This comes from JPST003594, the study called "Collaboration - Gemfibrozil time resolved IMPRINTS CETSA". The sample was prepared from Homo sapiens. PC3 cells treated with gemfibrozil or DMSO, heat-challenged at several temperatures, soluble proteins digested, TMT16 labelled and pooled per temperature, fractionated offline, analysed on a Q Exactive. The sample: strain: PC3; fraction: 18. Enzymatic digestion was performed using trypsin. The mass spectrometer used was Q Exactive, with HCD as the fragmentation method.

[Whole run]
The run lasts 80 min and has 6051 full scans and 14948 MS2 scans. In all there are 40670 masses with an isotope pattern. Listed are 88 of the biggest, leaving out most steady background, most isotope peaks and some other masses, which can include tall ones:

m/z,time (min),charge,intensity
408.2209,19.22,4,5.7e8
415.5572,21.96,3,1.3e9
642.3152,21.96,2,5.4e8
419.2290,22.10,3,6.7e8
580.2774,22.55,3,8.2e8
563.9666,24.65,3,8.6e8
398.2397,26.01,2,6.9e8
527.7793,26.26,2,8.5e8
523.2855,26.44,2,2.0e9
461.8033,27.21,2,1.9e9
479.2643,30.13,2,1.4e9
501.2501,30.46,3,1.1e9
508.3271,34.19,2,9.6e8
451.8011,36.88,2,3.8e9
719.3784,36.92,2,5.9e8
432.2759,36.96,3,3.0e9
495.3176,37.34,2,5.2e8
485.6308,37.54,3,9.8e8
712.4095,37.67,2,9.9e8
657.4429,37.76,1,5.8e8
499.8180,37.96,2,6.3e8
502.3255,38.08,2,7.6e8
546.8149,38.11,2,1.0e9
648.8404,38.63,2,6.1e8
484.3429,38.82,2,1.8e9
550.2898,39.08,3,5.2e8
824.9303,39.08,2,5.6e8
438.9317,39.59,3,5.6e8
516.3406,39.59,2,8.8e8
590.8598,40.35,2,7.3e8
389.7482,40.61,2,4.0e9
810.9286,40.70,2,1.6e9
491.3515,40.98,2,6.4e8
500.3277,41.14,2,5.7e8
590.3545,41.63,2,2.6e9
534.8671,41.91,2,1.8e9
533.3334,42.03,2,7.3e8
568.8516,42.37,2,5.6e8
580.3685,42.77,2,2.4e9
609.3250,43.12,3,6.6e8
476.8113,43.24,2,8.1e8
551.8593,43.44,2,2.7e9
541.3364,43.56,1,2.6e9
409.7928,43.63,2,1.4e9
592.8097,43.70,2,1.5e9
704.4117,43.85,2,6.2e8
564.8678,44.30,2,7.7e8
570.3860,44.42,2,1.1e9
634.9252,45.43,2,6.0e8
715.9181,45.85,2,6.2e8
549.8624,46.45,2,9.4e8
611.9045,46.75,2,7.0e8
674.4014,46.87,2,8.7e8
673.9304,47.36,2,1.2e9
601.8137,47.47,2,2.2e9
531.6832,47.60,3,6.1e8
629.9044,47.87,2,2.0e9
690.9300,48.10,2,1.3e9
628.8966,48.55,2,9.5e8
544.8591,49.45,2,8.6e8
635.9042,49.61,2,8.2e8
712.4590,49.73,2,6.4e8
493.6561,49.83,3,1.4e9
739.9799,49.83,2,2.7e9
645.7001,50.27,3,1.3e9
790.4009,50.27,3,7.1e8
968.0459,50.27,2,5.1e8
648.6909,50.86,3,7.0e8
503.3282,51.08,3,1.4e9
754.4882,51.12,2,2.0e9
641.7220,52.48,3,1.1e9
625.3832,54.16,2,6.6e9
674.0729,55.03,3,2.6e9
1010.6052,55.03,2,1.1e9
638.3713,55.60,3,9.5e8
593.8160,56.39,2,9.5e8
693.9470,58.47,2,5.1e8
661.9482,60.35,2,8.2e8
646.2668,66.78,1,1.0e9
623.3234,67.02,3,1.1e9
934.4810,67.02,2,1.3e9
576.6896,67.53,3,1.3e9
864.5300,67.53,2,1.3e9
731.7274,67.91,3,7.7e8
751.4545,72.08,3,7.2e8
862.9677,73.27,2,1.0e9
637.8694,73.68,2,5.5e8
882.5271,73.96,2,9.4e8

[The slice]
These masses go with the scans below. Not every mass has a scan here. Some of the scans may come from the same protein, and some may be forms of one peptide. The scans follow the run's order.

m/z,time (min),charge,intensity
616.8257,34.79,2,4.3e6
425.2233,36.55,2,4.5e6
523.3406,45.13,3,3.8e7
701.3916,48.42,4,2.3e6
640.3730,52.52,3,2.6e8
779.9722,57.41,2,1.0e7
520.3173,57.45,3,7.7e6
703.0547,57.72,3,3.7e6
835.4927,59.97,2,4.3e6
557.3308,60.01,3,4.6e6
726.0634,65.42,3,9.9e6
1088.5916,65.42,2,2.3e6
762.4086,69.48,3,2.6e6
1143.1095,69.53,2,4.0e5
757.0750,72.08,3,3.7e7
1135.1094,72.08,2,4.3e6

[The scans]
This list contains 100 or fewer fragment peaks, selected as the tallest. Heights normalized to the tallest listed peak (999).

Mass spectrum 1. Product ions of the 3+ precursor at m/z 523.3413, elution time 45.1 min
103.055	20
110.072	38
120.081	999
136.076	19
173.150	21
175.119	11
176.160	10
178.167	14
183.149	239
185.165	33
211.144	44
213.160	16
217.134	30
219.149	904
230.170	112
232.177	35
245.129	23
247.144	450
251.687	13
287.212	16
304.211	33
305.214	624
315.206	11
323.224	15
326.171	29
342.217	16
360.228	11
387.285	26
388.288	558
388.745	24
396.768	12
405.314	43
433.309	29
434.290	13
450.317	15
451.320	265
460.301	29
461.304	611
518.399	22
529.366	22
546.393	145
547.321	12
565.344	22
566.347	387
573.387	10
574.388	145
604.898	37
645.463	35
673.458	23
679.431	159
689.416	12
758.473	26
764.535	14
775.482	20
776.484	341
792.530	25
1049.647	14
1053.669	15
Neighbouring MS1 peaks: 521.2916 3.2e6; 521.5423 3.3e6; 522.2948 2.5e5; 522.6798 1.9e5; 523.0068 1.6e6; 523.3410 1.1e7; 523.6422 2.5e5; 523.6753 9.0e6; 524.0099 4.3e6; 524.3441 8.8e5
Interpretation: FVIK(+304.21)PIDK(+304.21) - firm
Fragment assignments: immonium F at 120.081; a2 at 219.149; whole tag at 305.214; b2 at 247.144; y2 at 566.347; y4 at 776.484; y1 at 451.320; int(PI-CO) at 183.149; y3 at 679.431; int(IK(+304.21)) at 546.393; int(PI) at 211.144; y5^2 at 604.898; int(VIK(+304.21)) at 645.463; int(VI-CO) at 185.165; int(PID) at 326.171; y1-H2O at 433.309; y4-H2O at 758.473; b4 at 792.530; y4^2 at 388.745; int(IK(+304.21)-CO) at 518.399; b3-H2O at 342.217; int(VI) at 213.160; a4 at 764.535; y1-NH3 at 434.290; b4^2 at 396.768; b3 at 360.228

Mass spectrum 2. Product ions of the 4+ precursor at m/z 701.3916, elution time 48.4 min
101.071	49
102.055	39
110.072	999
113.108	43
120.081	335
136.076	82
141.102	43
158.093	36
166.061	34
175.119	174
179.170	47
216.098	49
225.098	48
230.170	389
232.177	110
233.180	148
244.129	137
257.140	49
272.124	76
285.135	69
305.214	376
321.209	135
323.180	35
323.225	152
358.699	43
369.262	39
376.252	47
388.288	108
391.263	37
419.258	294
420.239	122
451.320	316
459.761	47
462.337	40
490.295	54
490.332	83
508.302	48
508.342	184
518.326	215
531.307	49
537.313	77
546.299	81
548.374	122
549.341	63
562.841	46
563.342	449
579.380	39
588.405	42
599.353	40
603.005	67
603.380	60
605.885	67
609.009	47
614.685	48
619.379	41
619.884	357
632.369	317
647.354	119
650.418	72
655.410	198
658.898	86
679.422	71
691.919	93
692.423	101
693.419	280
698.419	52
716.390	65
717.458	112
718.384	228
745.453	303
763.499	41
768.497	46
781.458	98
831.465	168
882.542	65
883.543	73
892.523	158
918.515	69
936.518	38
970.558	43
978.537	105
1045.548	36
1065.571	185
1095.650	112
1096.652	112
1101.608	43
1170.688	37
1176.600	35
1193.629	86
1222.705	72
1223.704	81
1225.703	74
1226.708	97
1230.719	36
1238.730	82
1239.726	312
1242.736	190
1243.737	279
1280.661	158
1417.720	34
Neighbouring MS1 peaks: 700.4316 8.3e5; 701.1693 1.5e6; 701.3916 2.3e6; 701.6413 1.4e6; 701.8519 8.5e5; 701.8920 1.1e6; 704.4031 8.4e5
Interpretation: (+304.21)-K(+304.21)ATSEIFHSQSFLATGSNLR - firm
Fragment assignments: immonium H at 110.072; b5^2 at 563.342; whole tag at 305.214; b6^2 at 619.884; immonium F at 120.081; b7^2 at 693.419; y7 at 718.384; y10 at 1065.571; y1 at 175.119; y8 at 831.465; y12 at 1280.661; y6 at 647.354; y9 at 978.537; y11 at 1193.629; y5 at 546.299; b9^3 at 537.313; immonium Q at 101.071; b8^3 at 508.302; b11^3 at 609.009; b1^2 at 369.262; immonium E at 102.055; y1-NH3 at 158.093; y11-NH3 at 1176.600; y13 at 1417.720

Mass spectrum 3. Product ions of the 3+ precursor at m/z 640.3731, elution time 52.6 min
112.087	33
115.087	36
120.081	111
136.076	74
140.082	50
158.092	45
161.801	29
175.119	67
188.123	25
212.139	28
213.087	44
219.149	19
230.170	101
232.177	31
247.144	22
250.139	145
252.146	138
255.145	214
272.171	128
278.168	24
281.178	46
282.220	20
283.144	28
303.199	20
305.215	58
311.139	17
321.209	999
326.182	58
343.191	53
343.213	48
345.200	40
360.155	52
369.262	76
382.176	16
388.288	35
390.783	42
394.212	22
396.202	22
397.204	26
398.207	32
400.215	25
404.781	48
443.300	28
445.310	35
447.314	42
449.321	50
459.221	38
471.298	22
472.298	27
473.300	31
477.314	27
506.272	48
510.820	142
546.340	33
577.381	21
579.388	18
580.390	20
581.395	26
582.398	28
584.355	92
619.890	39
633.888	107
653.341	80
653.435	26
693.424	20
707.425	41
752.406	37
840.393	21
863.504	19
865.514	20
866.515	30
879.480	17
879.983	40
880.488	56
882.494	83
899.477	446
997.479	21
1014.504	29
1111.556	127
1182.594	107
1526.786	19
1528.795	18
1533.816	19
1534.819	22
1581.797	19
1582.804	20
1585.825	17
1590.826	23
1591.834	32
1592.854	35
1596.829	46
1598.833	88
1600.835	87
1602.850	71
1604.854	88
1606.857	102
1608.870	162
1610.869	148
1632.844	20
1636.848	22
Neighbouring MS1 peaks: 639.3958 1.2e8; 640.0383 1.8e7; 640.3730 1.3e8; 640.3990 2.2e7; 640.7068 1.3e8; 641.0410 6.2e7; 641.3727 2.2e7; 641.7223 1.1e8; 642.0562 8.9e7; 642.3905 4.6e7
Interpretation: (+304.21)-K(+304.21)APDFVFYAPR - firm
Fragment assignments: y7 at 899.477; y2-NH3 at 255.145; b4^2 at 510.820; y2 at 272.171; y9 at 1111.556; immonium F at 120.081; y10 at 1182.594; b6^2 at 633.888; b5^2 at 584.355; y5 at 653.341; b1^2 at 369.262; immonium Y at 136.076; y1 at 175.119; whole tag at 305.215; y3-NH3 at 326.182; int(PDF) at 360.155; b2^2 at 404.781; y3 at 343.213; y4 at 506.272; y1-NH3 at 158.092; b7^2 at 707.425; int(PDFV) at 459.221; y6 at 752.406; immonium R-NH3 at 112.087; y8 at 1014.504; int(FVF) at 394.212; y8-NH3 at 997.479; int(FYA) at 382.176

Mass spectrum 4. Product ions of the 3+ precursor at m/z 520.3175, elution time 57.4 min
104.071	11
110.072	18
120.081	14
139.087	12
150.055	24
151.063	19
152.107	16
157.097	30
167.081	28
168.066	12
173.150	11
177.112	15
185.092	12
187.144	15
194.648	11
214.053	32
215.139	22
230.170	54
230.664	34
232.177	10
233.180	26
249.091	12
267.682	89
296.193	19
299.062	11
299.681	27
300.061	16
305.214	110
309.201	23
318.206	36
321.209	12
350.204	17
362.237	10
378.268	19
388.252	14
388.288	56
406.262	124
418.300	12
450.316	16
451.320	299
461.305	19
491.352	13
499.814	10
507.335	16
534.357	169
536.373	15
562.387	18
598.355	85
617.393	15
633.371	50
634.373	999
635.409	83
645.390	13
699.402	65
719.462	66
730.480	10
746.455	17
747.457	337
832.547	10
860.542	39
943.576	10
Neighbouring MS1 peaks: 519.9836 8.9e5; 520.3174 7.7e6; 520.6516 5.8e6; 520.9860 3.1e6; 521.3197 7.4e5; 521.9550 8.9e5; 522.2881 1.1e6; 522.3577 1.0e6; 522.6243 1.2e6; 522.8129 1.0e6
Interpretation: (+304.21)-TLDLLTM(+15.99)K(+304.21) - firm
Fragment assignments: b3 at 634.373; b4 at 747.457; y1 at 451.320; y2-CH4SO at 534.357; b1 at 406.262; whole tag at 305.214; y2-CH4SO^2 at 267.682; y2 at 598.355; y3-CH4SO at 635.409; a4 at 719.462; y3 at 699.402; b5 at 860.542; y3-CH4SO^2 at 318.206; y2^2 at 299.681; int(LT) at 215.139; a1 at 378.268; y3^2 at 350.204; int(LT-CO) at 187.144; a2 at 491.352; int(TM(+15.99)) at 249.091; b6-H2O at 943.576; a5 at 832.547

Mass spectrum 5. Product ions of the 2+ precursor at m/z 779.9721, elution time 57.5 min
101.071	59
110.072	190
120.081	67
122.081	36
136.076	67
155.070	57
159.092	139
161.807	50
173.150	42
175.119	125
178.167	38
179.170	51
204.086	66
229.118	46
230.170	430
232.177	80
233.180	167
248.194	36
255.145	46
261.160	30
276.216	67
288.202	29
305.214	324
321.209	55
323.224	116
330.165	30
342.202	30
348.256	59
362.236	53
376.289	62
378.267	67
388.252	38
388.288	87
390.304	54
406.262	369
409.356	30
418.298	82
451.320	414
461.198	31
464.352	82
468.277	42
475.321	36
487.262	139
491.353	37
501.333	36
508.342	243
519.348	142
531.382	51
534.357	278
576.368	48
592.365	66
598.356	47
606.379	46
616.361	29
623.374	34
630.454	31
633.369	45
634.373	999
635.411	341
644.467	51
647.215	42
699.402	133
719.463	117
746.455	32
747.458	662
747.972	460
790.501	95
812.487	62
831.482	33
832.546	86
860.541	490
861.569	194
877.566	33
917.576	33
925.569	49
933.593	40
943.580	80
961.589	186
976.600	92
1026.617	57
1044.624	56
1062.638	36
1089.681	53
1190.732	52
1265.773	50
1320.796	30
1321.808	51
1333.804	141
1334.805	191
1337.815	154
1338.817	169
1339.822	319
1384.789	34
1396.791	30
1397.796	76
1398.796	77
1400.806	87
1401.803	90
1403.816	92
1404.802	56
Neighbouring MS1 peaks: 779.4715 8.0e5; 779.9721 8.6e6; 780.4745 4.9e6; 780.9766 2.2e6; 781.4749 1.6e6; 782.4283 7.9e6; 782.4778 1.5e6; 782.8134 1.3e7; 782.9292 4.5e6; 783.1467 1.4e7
Same neutral mass as scan 4, at another charge and at about the same time. Shared peaks include that scan's b1, b3, b4, b5, y1, y2 and y3.
Interpretation: (+304.21)-TLDLLTM(+15.99)K(+304.21) - firm
Fragment assignments: b3 at 634.373; b4 at 747.458; b5 at 860.541; p-CH4SO^2 at 747.972; y1 at 451.320; b1 at 406.262; whole tag at 305.214; y2-CH4SO at 534.357; y5-CH4SO at 861.569; b6 at 961.589; b2 at 519.348; y3 at 699.402; a4 at 719.463; y6-CH4SO at 976.600; a5 at 832.546; b6-H2O at 943.580; a1 at 378.267; y4 at 812.487; b7-CH4SO at 1044.624; y7-CH4SO at 1089.681; y5 at 925.569; y2 at 598.356; a3 at 606.379; a6 at 933.593; a2 at 491.353; b2-H2O at 501.333; int(LDL) at 342.202; b3-H2O at 616.361

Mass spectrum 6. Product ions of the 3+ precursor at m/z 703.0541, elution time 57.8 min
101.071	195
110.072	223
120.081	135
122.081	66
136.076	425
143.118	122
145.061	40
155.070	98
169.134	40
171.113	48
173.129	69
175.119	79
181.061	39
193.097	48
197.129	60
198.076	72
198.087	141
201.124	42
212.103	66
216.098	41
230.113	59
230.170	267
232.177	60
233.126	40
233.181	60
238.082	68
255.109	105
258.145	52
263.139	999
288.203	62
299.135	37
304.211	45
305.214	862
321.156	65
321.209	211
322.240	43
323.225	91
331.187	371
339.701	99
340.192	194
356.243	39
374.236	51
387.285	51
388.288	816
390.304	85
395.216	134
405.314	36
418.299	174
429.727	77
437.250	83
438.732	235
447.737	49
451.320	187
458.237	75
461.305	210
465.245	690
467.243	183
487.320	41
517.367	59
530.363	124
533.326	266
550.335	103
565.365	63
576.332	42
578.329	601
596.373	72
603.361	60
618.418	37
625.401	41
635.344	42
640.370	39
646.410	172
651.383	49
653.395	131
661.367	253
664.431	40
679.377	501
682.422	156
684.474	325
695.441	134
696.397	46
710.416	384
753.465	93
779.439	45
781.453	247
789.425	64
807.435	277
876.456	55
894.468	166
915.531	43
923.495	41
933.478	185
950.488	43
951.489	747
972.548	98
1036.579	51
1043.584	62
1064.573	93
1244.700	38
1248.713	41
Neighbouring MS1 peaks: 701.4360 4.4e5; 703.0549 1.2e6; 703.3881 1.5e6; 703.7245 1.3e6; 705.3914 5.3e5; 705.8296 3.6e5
Interpretation: (+304.21)-C(+57.02)LTQSGIAGGYK(+304.21)PF - firm
Fragment assignments: y2 at 263.139; whole tag at 305.214; b6 at 951.489; b1 at 465.245; b2 at 578.329; b3 at 679.377; immonium Y at 136.076; int(GGYK(+304.21)) at 710.416; b4 at 807.435; b3-H2O at 661.367; immonium Q at 101.071; b6-H2O at 933.478; b5 at 894.468; immonium F at 120.081; y3 at 695.441; int(GYK(+304.21)) at 653.395; a2 at 550.335; y6 at 972.548; b7 at 1064.573; a1 at 437.250; b4-H2O at 789.425; y7 at 1043.584; b5-H2O at 876.456; int(SGI) at 258.145; a7 at 1036.579; a3 at 651.383; a4 at 779.439; y5 at 915.531; a6 at 923.495

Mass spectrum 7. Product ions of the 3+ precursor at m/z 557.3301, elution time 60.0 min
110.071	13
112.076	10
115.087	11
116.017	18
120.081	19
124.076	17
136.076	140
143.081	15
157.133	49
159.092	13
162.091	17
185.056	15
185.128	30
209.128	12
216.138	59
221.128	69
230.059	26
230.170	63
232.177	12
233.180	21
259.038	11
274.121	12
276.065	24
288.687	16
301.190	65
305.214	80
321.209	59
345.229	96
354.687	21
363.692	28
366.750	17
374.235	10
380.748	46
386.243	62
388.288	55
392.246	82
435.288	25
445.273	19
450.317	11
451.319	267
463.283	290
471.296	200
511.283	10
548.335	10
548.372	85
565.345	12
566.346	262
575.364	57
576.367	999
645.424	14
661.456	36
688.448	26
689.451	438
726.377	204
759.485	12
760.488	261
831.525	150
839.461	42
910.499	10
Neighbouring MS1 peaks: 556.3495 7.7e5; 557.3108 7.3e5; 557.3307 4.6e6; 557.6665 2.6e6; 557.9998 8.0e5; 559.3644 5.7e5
Interpretation: (+304.21)-SALIAALC(+57.02)DK(+304.21) - firm
Fragment assignments: b3 at 576.367; b4 at 689.451; b2 at 463.283; y1 at 451.319; y2 at 566.346; b5 at 760.488; y3 at 726.377; b6 at 831.525; a3 at 548.372; b1 at 392.246; whole tag at 305.214; int(AL-CO) at 157.133; y4 at 839.461; a4 at 661.456; int(AL) at 185.128; y3^2 at 363.692; a2 at 435.288; int(C(+57.02)D) at 276.065; y3-H2O^2 at 354.687; b2-H2O at 445.273; int(AA) at 143.081; int(LC(+57.02)) at 274.121; int(AA-CO) at 115.087; y5 at 910.499; y2-H2O at 548.335

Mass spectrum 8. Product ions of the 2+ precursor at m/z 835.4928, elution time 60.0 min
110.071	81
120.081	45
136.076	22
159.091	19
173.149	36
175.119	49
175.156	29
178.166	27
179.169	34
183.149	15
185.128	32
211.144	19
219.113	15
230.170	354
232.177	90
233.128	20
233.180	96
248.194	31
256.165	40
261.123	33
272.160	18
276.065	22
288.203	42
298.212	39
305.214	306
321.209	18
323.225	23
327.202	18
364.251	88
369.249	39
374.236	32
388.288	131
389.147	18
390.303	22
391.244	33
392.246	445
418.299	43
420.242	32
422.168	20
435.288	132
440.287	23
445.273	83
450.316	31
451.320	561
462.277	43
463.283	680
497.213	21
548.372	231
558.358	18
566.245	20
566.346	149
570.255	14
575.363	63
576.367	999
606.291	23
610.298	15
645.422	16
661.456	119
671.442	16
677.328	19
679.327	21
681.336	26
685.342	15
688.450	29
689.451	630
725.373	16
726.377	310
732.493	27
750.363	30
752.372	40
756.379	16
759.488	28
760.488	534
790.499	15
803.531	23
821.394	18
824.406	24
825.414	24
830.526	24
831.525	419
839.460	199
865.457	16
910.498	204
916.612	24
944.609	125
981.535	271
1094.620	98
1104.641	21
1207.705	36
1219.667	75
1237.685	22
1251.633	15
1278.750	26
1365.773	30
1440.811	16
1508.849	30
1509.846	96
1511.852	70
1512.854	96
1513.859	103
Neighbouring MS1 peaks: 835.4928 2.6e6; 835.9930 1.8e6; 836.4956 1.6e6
The same neutral mass as scan 7, in a different charge state and at about the same time. Recurring here: that scan's b4, b5, b6, y1, y2, y3, y4 and y5.
Interpretation: (+304.21)-SALIAALC(+57.02)DK(+304.21) - firm
Fragment assignments: b3 at 576.367; b2 at 463.283; b4 at 689.451; y1 at 451.320; b5 at 760.488; b1 at 392.246; b6 at 831.525; y3 at 726.377; whole tag at 305.214; y6 at 981.535; a3 at 548.372; y5 at 910.498; y4 at 839.460; y2 at 566.346; a2 at 435.288; b7 at 944.609; a4 at 661.456; y7 at 1094.620; a1 at 364.251; b2-H2O at 445.273; b9 at 1219.667; int(IAA) at 256.165; int(ALIA) at 369.249; int(ALI) at 298.212; y8 at 1207.705; int(AL) at 185.128; a5 at 732.493; y9 at 1278.750; a7 at 916.612; a6 at 803.531; int(C(+57.02)D) at 276.065; b8 at 1104.641; int(LC(+57.02)D) at 389.147; b3-H2O at 558.358; b4-H2O at 671.442

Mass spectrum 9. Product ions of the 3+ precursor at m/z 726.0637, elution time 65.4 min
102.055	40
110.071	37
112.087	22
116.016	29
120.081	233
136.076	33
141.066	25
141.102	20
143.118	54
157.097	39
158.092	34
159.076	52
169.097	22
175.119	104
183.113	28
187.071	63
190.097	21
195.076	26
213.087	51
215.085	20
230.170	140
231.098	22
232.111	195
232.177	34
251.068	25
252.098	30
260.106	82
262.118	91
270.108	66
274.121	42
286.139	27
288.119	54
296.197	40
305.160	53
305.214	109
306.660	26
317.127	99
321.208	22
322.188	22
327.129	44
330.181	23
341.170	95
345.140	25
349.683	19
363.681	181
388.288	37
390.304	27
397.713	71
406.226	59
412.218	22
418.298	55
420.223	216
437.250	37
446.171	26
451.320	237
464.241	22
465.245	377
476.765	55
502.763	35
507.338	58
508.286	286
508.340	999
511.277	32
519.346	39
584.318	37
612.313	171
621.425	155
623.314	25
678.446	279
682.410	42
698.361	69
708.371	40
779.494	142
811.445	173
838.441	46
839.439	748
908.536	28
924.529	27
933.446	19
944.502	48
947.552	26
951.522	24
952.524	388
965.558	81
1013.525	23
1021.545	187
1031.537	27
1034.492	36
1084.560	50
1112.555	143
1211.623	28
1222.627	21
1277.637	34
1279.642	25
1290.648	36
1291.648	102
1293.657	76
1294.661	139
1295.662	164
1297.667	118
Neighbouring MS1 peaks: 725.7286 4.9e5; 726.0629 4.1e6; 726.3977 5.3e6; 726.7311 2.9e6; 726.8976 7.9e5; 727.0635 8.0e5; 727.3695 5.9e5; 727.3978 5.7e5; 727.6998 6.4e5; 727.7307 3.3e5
Interpretation: (+304.21)-C(+57.02)FNILC(+57.02)VGETGIGK(+304.21) - firm
Fragment assignments: y2 at 508.340; b4 at 839.439; b5 at 952.524; b1 at 465.245; y4 at 678.446; y1 at 451.320; immonium F at 120.081; int(C(+57.02)V-CO) at 232.111; a4 at 811.445; b2 at 612.313; y3 at 621.425; b6 at 1112.555; y5 at 779.494; whole tag at 305.214; int(C(+57.02)VG) at 317.127; int(FN) at 262.118; int(C(+57.02)V) at 260.106; y7 at 965.558; a3 at 698.361; int(GET-H2O) at 270.108; int(GE) at 187.071; int(GET) at 288.119; int(TG) at 159.076; int(ET-H2O) at 213.087; a6 at 1084.560; int(LC(+57.02)) at 274.121; immonium E at 102.055; int(VG) at 157.097; a1 at 437.250; a2 at 584.318; y6 at 908.536; b7 at 1211.623; int(VGE) at 286.139; a5 at 924.529; int(C(+57.02)VGE) at 446.171; y7-H2O at 947.552; int(GETG) at 345.140; int(TG-H2O) at 141.066; int(ET) at 231.098

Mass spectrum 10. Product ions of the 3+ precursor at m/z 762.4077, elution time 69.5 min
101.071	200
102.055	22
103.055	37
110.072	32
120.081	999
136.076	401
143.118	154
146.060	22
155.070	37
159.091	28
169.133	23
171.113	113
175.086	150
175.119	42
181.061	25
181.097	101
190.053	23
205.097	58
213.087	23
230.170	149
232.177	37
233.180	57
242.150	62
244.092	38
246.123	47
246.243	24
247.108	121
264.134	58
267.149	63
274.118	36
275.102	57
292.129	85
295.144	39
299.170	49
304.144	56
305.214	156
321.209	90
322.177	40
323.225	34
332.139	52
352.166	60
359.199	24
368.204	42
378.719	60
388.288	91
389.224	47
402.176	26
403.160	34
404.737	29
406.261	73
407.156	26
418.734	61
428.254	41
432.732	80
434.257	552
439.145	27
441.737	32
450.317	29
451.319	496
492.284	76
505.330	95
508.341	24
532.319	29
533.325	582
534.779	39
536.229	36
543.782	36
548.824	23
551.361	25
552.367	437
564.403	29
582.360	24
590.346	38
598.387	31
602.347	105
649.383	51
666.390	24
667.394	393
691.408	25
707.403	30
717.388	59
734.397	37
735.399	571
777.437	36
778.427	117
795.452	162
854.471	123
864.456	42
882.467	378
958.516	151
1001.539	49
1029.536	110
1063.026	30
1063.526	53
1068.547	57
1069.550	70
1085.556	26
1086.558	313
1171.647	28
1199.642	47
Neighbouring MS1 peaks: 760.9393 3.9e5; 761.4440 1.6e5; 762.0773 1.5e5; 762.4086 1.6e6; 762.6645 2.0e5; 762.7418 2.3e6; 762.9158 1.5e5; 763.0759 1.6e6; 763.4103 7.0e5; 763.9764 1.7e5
Interpretation: (+304.21)-EVW(+15.99)FFGLQYQDTK(+304.21) - good
Fragment assignments: immonium F at 120.081; b2 at 533.325; b3 at 735.399; b1 at 434.257; y1 at 451.319; y2 at 552.367; immonium Y at 136.076; y3 at 667.394; b4 at 882.467; b6 at 1086.558; immonium Q at 101.071; y4 at 795.452; whole tag at 305.214; int(GL-CO) at 143.118; y5 at 958.516; a4 at 854.471; y4-NH3 at 778.427; int(GL) at 171.113; b5 at 1029.536; a2 at 505.330; int(QY) at 292.129; a1 at 406.261; y6-NH3 at 1069.550; int(FF-CO) at 267.149; int(LQ) at 242.150; int(FFG) at 352.166; b3-H2O at 717.388; int(QY-CO) at 264.134; int(FG) at 205.097; b6-H2O at 1068.547; y3-H2O at 649.383; int(GLQ) at 299.170; a5 at 1001.539; y4-H2O^2 at 389.224; b7 at 1199.642; b4-H2O at 864.456; int(FF) at 295.144; int(QD) at 244.092; y4-H2O at 777.437; a3 at 707.403; immonium W at 159.091; a7 at 1171.647; int(YQD) at 407.156; immonium E at 102.055

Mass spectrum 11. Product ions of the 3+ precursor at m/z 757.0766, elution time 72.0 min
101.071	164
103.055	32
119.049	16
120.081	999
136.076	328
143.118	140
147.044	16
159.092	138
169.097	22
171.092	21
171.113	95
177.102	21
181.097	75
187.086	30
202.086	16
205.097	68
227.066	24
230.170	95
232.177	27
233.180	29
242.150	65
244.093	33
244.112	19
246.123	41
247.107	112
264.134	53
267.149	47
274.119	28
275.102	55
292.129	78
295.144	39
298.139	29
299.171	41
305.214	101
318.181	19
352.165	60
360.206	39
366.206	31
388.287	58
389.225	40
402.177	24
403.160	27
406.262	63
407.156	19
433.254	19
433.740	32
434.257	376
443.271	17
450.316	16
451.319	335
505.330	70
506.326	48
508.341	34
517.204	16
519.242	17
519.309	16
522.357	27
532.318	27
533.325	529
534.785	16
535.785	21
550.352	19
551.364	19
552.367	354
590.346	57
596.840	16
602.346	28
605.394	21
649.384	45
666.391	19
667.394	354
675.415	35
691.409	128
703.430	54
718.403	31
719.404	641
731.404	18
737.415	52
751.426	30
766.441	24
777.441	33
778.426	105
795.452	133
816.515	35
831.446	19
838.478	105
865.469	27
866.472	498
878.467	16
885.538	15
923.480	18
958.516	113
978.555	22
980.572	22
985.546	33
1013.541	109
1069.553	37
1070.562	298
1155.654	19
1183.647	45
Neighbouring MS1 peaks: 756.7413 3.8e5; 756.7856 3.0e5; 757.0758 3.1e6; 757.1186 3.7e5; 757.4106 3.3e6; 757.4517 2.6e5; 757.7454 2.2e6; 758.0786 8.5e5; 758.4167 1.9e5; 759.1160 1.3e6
Compared with scan 10, the neutral mass is about 15.99 Da lighter. The peaks in common include that scan's b1, b2, y1, y2, y3, y4 and y5. Shifted by that mass: that scan's b3 to 719.404, b4 to 866.472, b5 to 1013.541, b6 to 1070.562, b7 to 1183.647.
Interpretation: (+304.21)-EVWFFGLQYQDTK(+304.21) - firm
Fragment assignments: immonium F at 120.081; b3 at 719.404; b2 at 533.325; b4 at 866.472; b1 at 434.257; y2 at 552.367; y3 at 667.394; y1 at 451.319; immonium Y at 136.076; b6 at 1070.562; immonium Q at 101.071; int(GL-CO) at 143.118; immonium W at 159.092; y4 at 795.452; a3 at 691.409; y5 at 958.516; b5 at 1013.541; y4-NH3 at 778.426; a4 at 838.478; whole tag at 305.214; int(GL) at 171.113; int(QY) at 292.129; a2 at 505.330; int(FG) at 205.097; int(LQ) at 242.150; a1 at 406.262; int(FFG) at 352.165; int(QY-CO) at 264.134; int(FF-CO) at 267.149; y3-H2O at 649.384; b7 at 1183.647; int(GLQ) at 299.171; y4-H2O^2 at 389.225; int(FF) at 295.144; y6-NH3 at 1069.553; y4-H2O at 777.441; a5 at 985.546; int(QD) at 244.093; int(FG-CO) at 177.102; a7 at 1155.654; int(FGL) at 318.181; int(YQD) at 407.156; y6-H2O^2 at 534.785

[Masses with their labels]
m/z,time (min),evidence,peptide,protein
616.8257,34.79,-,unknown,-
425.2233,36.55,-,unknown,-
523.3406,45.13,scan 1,FVIK(+304.21)PIDK(+304.21),MSN (or a close relative)
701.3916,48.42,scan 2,(+304.21)-K(+304.21)ATSEIFHSQSFLATGSNLR,SEPTIN10
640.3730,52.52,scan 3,(+304.21)-K(+304.21)APDFVFYAPR,MSN (or a close relative)
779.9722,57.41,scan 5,(+304.21)-TLDLLTM(+15.99)K(+304.21),SEPTIN10
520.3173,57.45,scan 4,(+304.21)-TLDLLTM(+15.99)K(+304.21),SEPTIN10
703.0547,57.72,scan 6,(+304.21)-C(+57.02)LTQSGIAGGYK(+304.21)PF,SRI
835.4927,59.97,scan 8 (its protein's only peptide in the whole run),(+304.21)-SALIAALC(+57.02)DK(+304.21),IRGQ (rests on one peptide)
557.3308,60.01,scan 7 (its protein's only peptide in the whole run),(+304.21)-SALIAALC(+57.02)DK(+304.21),IRGQ (rests on one peptide)
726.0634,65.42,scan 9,(+304.21)-C(+57.02)FNILC(+57.02)VGETGIGK(+304.21),SEPTIN10 (or a close relative)
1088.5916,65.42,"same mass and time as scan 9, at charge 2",(+304.21)-C(+57.02)FNILC(+57.02)VGETGIGK(+304.21),SEPTIN10 (or a close relative)
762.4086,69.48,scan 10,(+304.21)-EVW(+15.99)FFGLQYQDTK(+304.21),MSN
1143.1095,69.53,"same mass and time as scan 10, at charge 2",(+304.21)-EVW(+15.99)FFGLQYQDTK(+304.21),MSN
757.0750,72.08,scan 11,(+304.21)-EVWFFGLQYQDTK(+304.21),MSN
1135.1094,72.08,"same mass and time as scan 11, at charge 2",(+304.21)-EVWFFGLQYQDTK(+304.21),MSN

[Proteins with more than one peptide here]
- Scans 1, 3, 10 and 11: 3 peptides of Moesin (MSN, P26038). These scans cover residues 41-53 and 255-273 of its 577 residues. 2 of the peptides could also come from a close relative.
- Scans 2, 4, 5 and 9: 3 peptides of Septin-10 (SEPTIN10, Q9P0V9). These scans cover residues 66-79, 188-195 and 424-443 of its 454 residues. 1 of the peptides could also come from a close relative.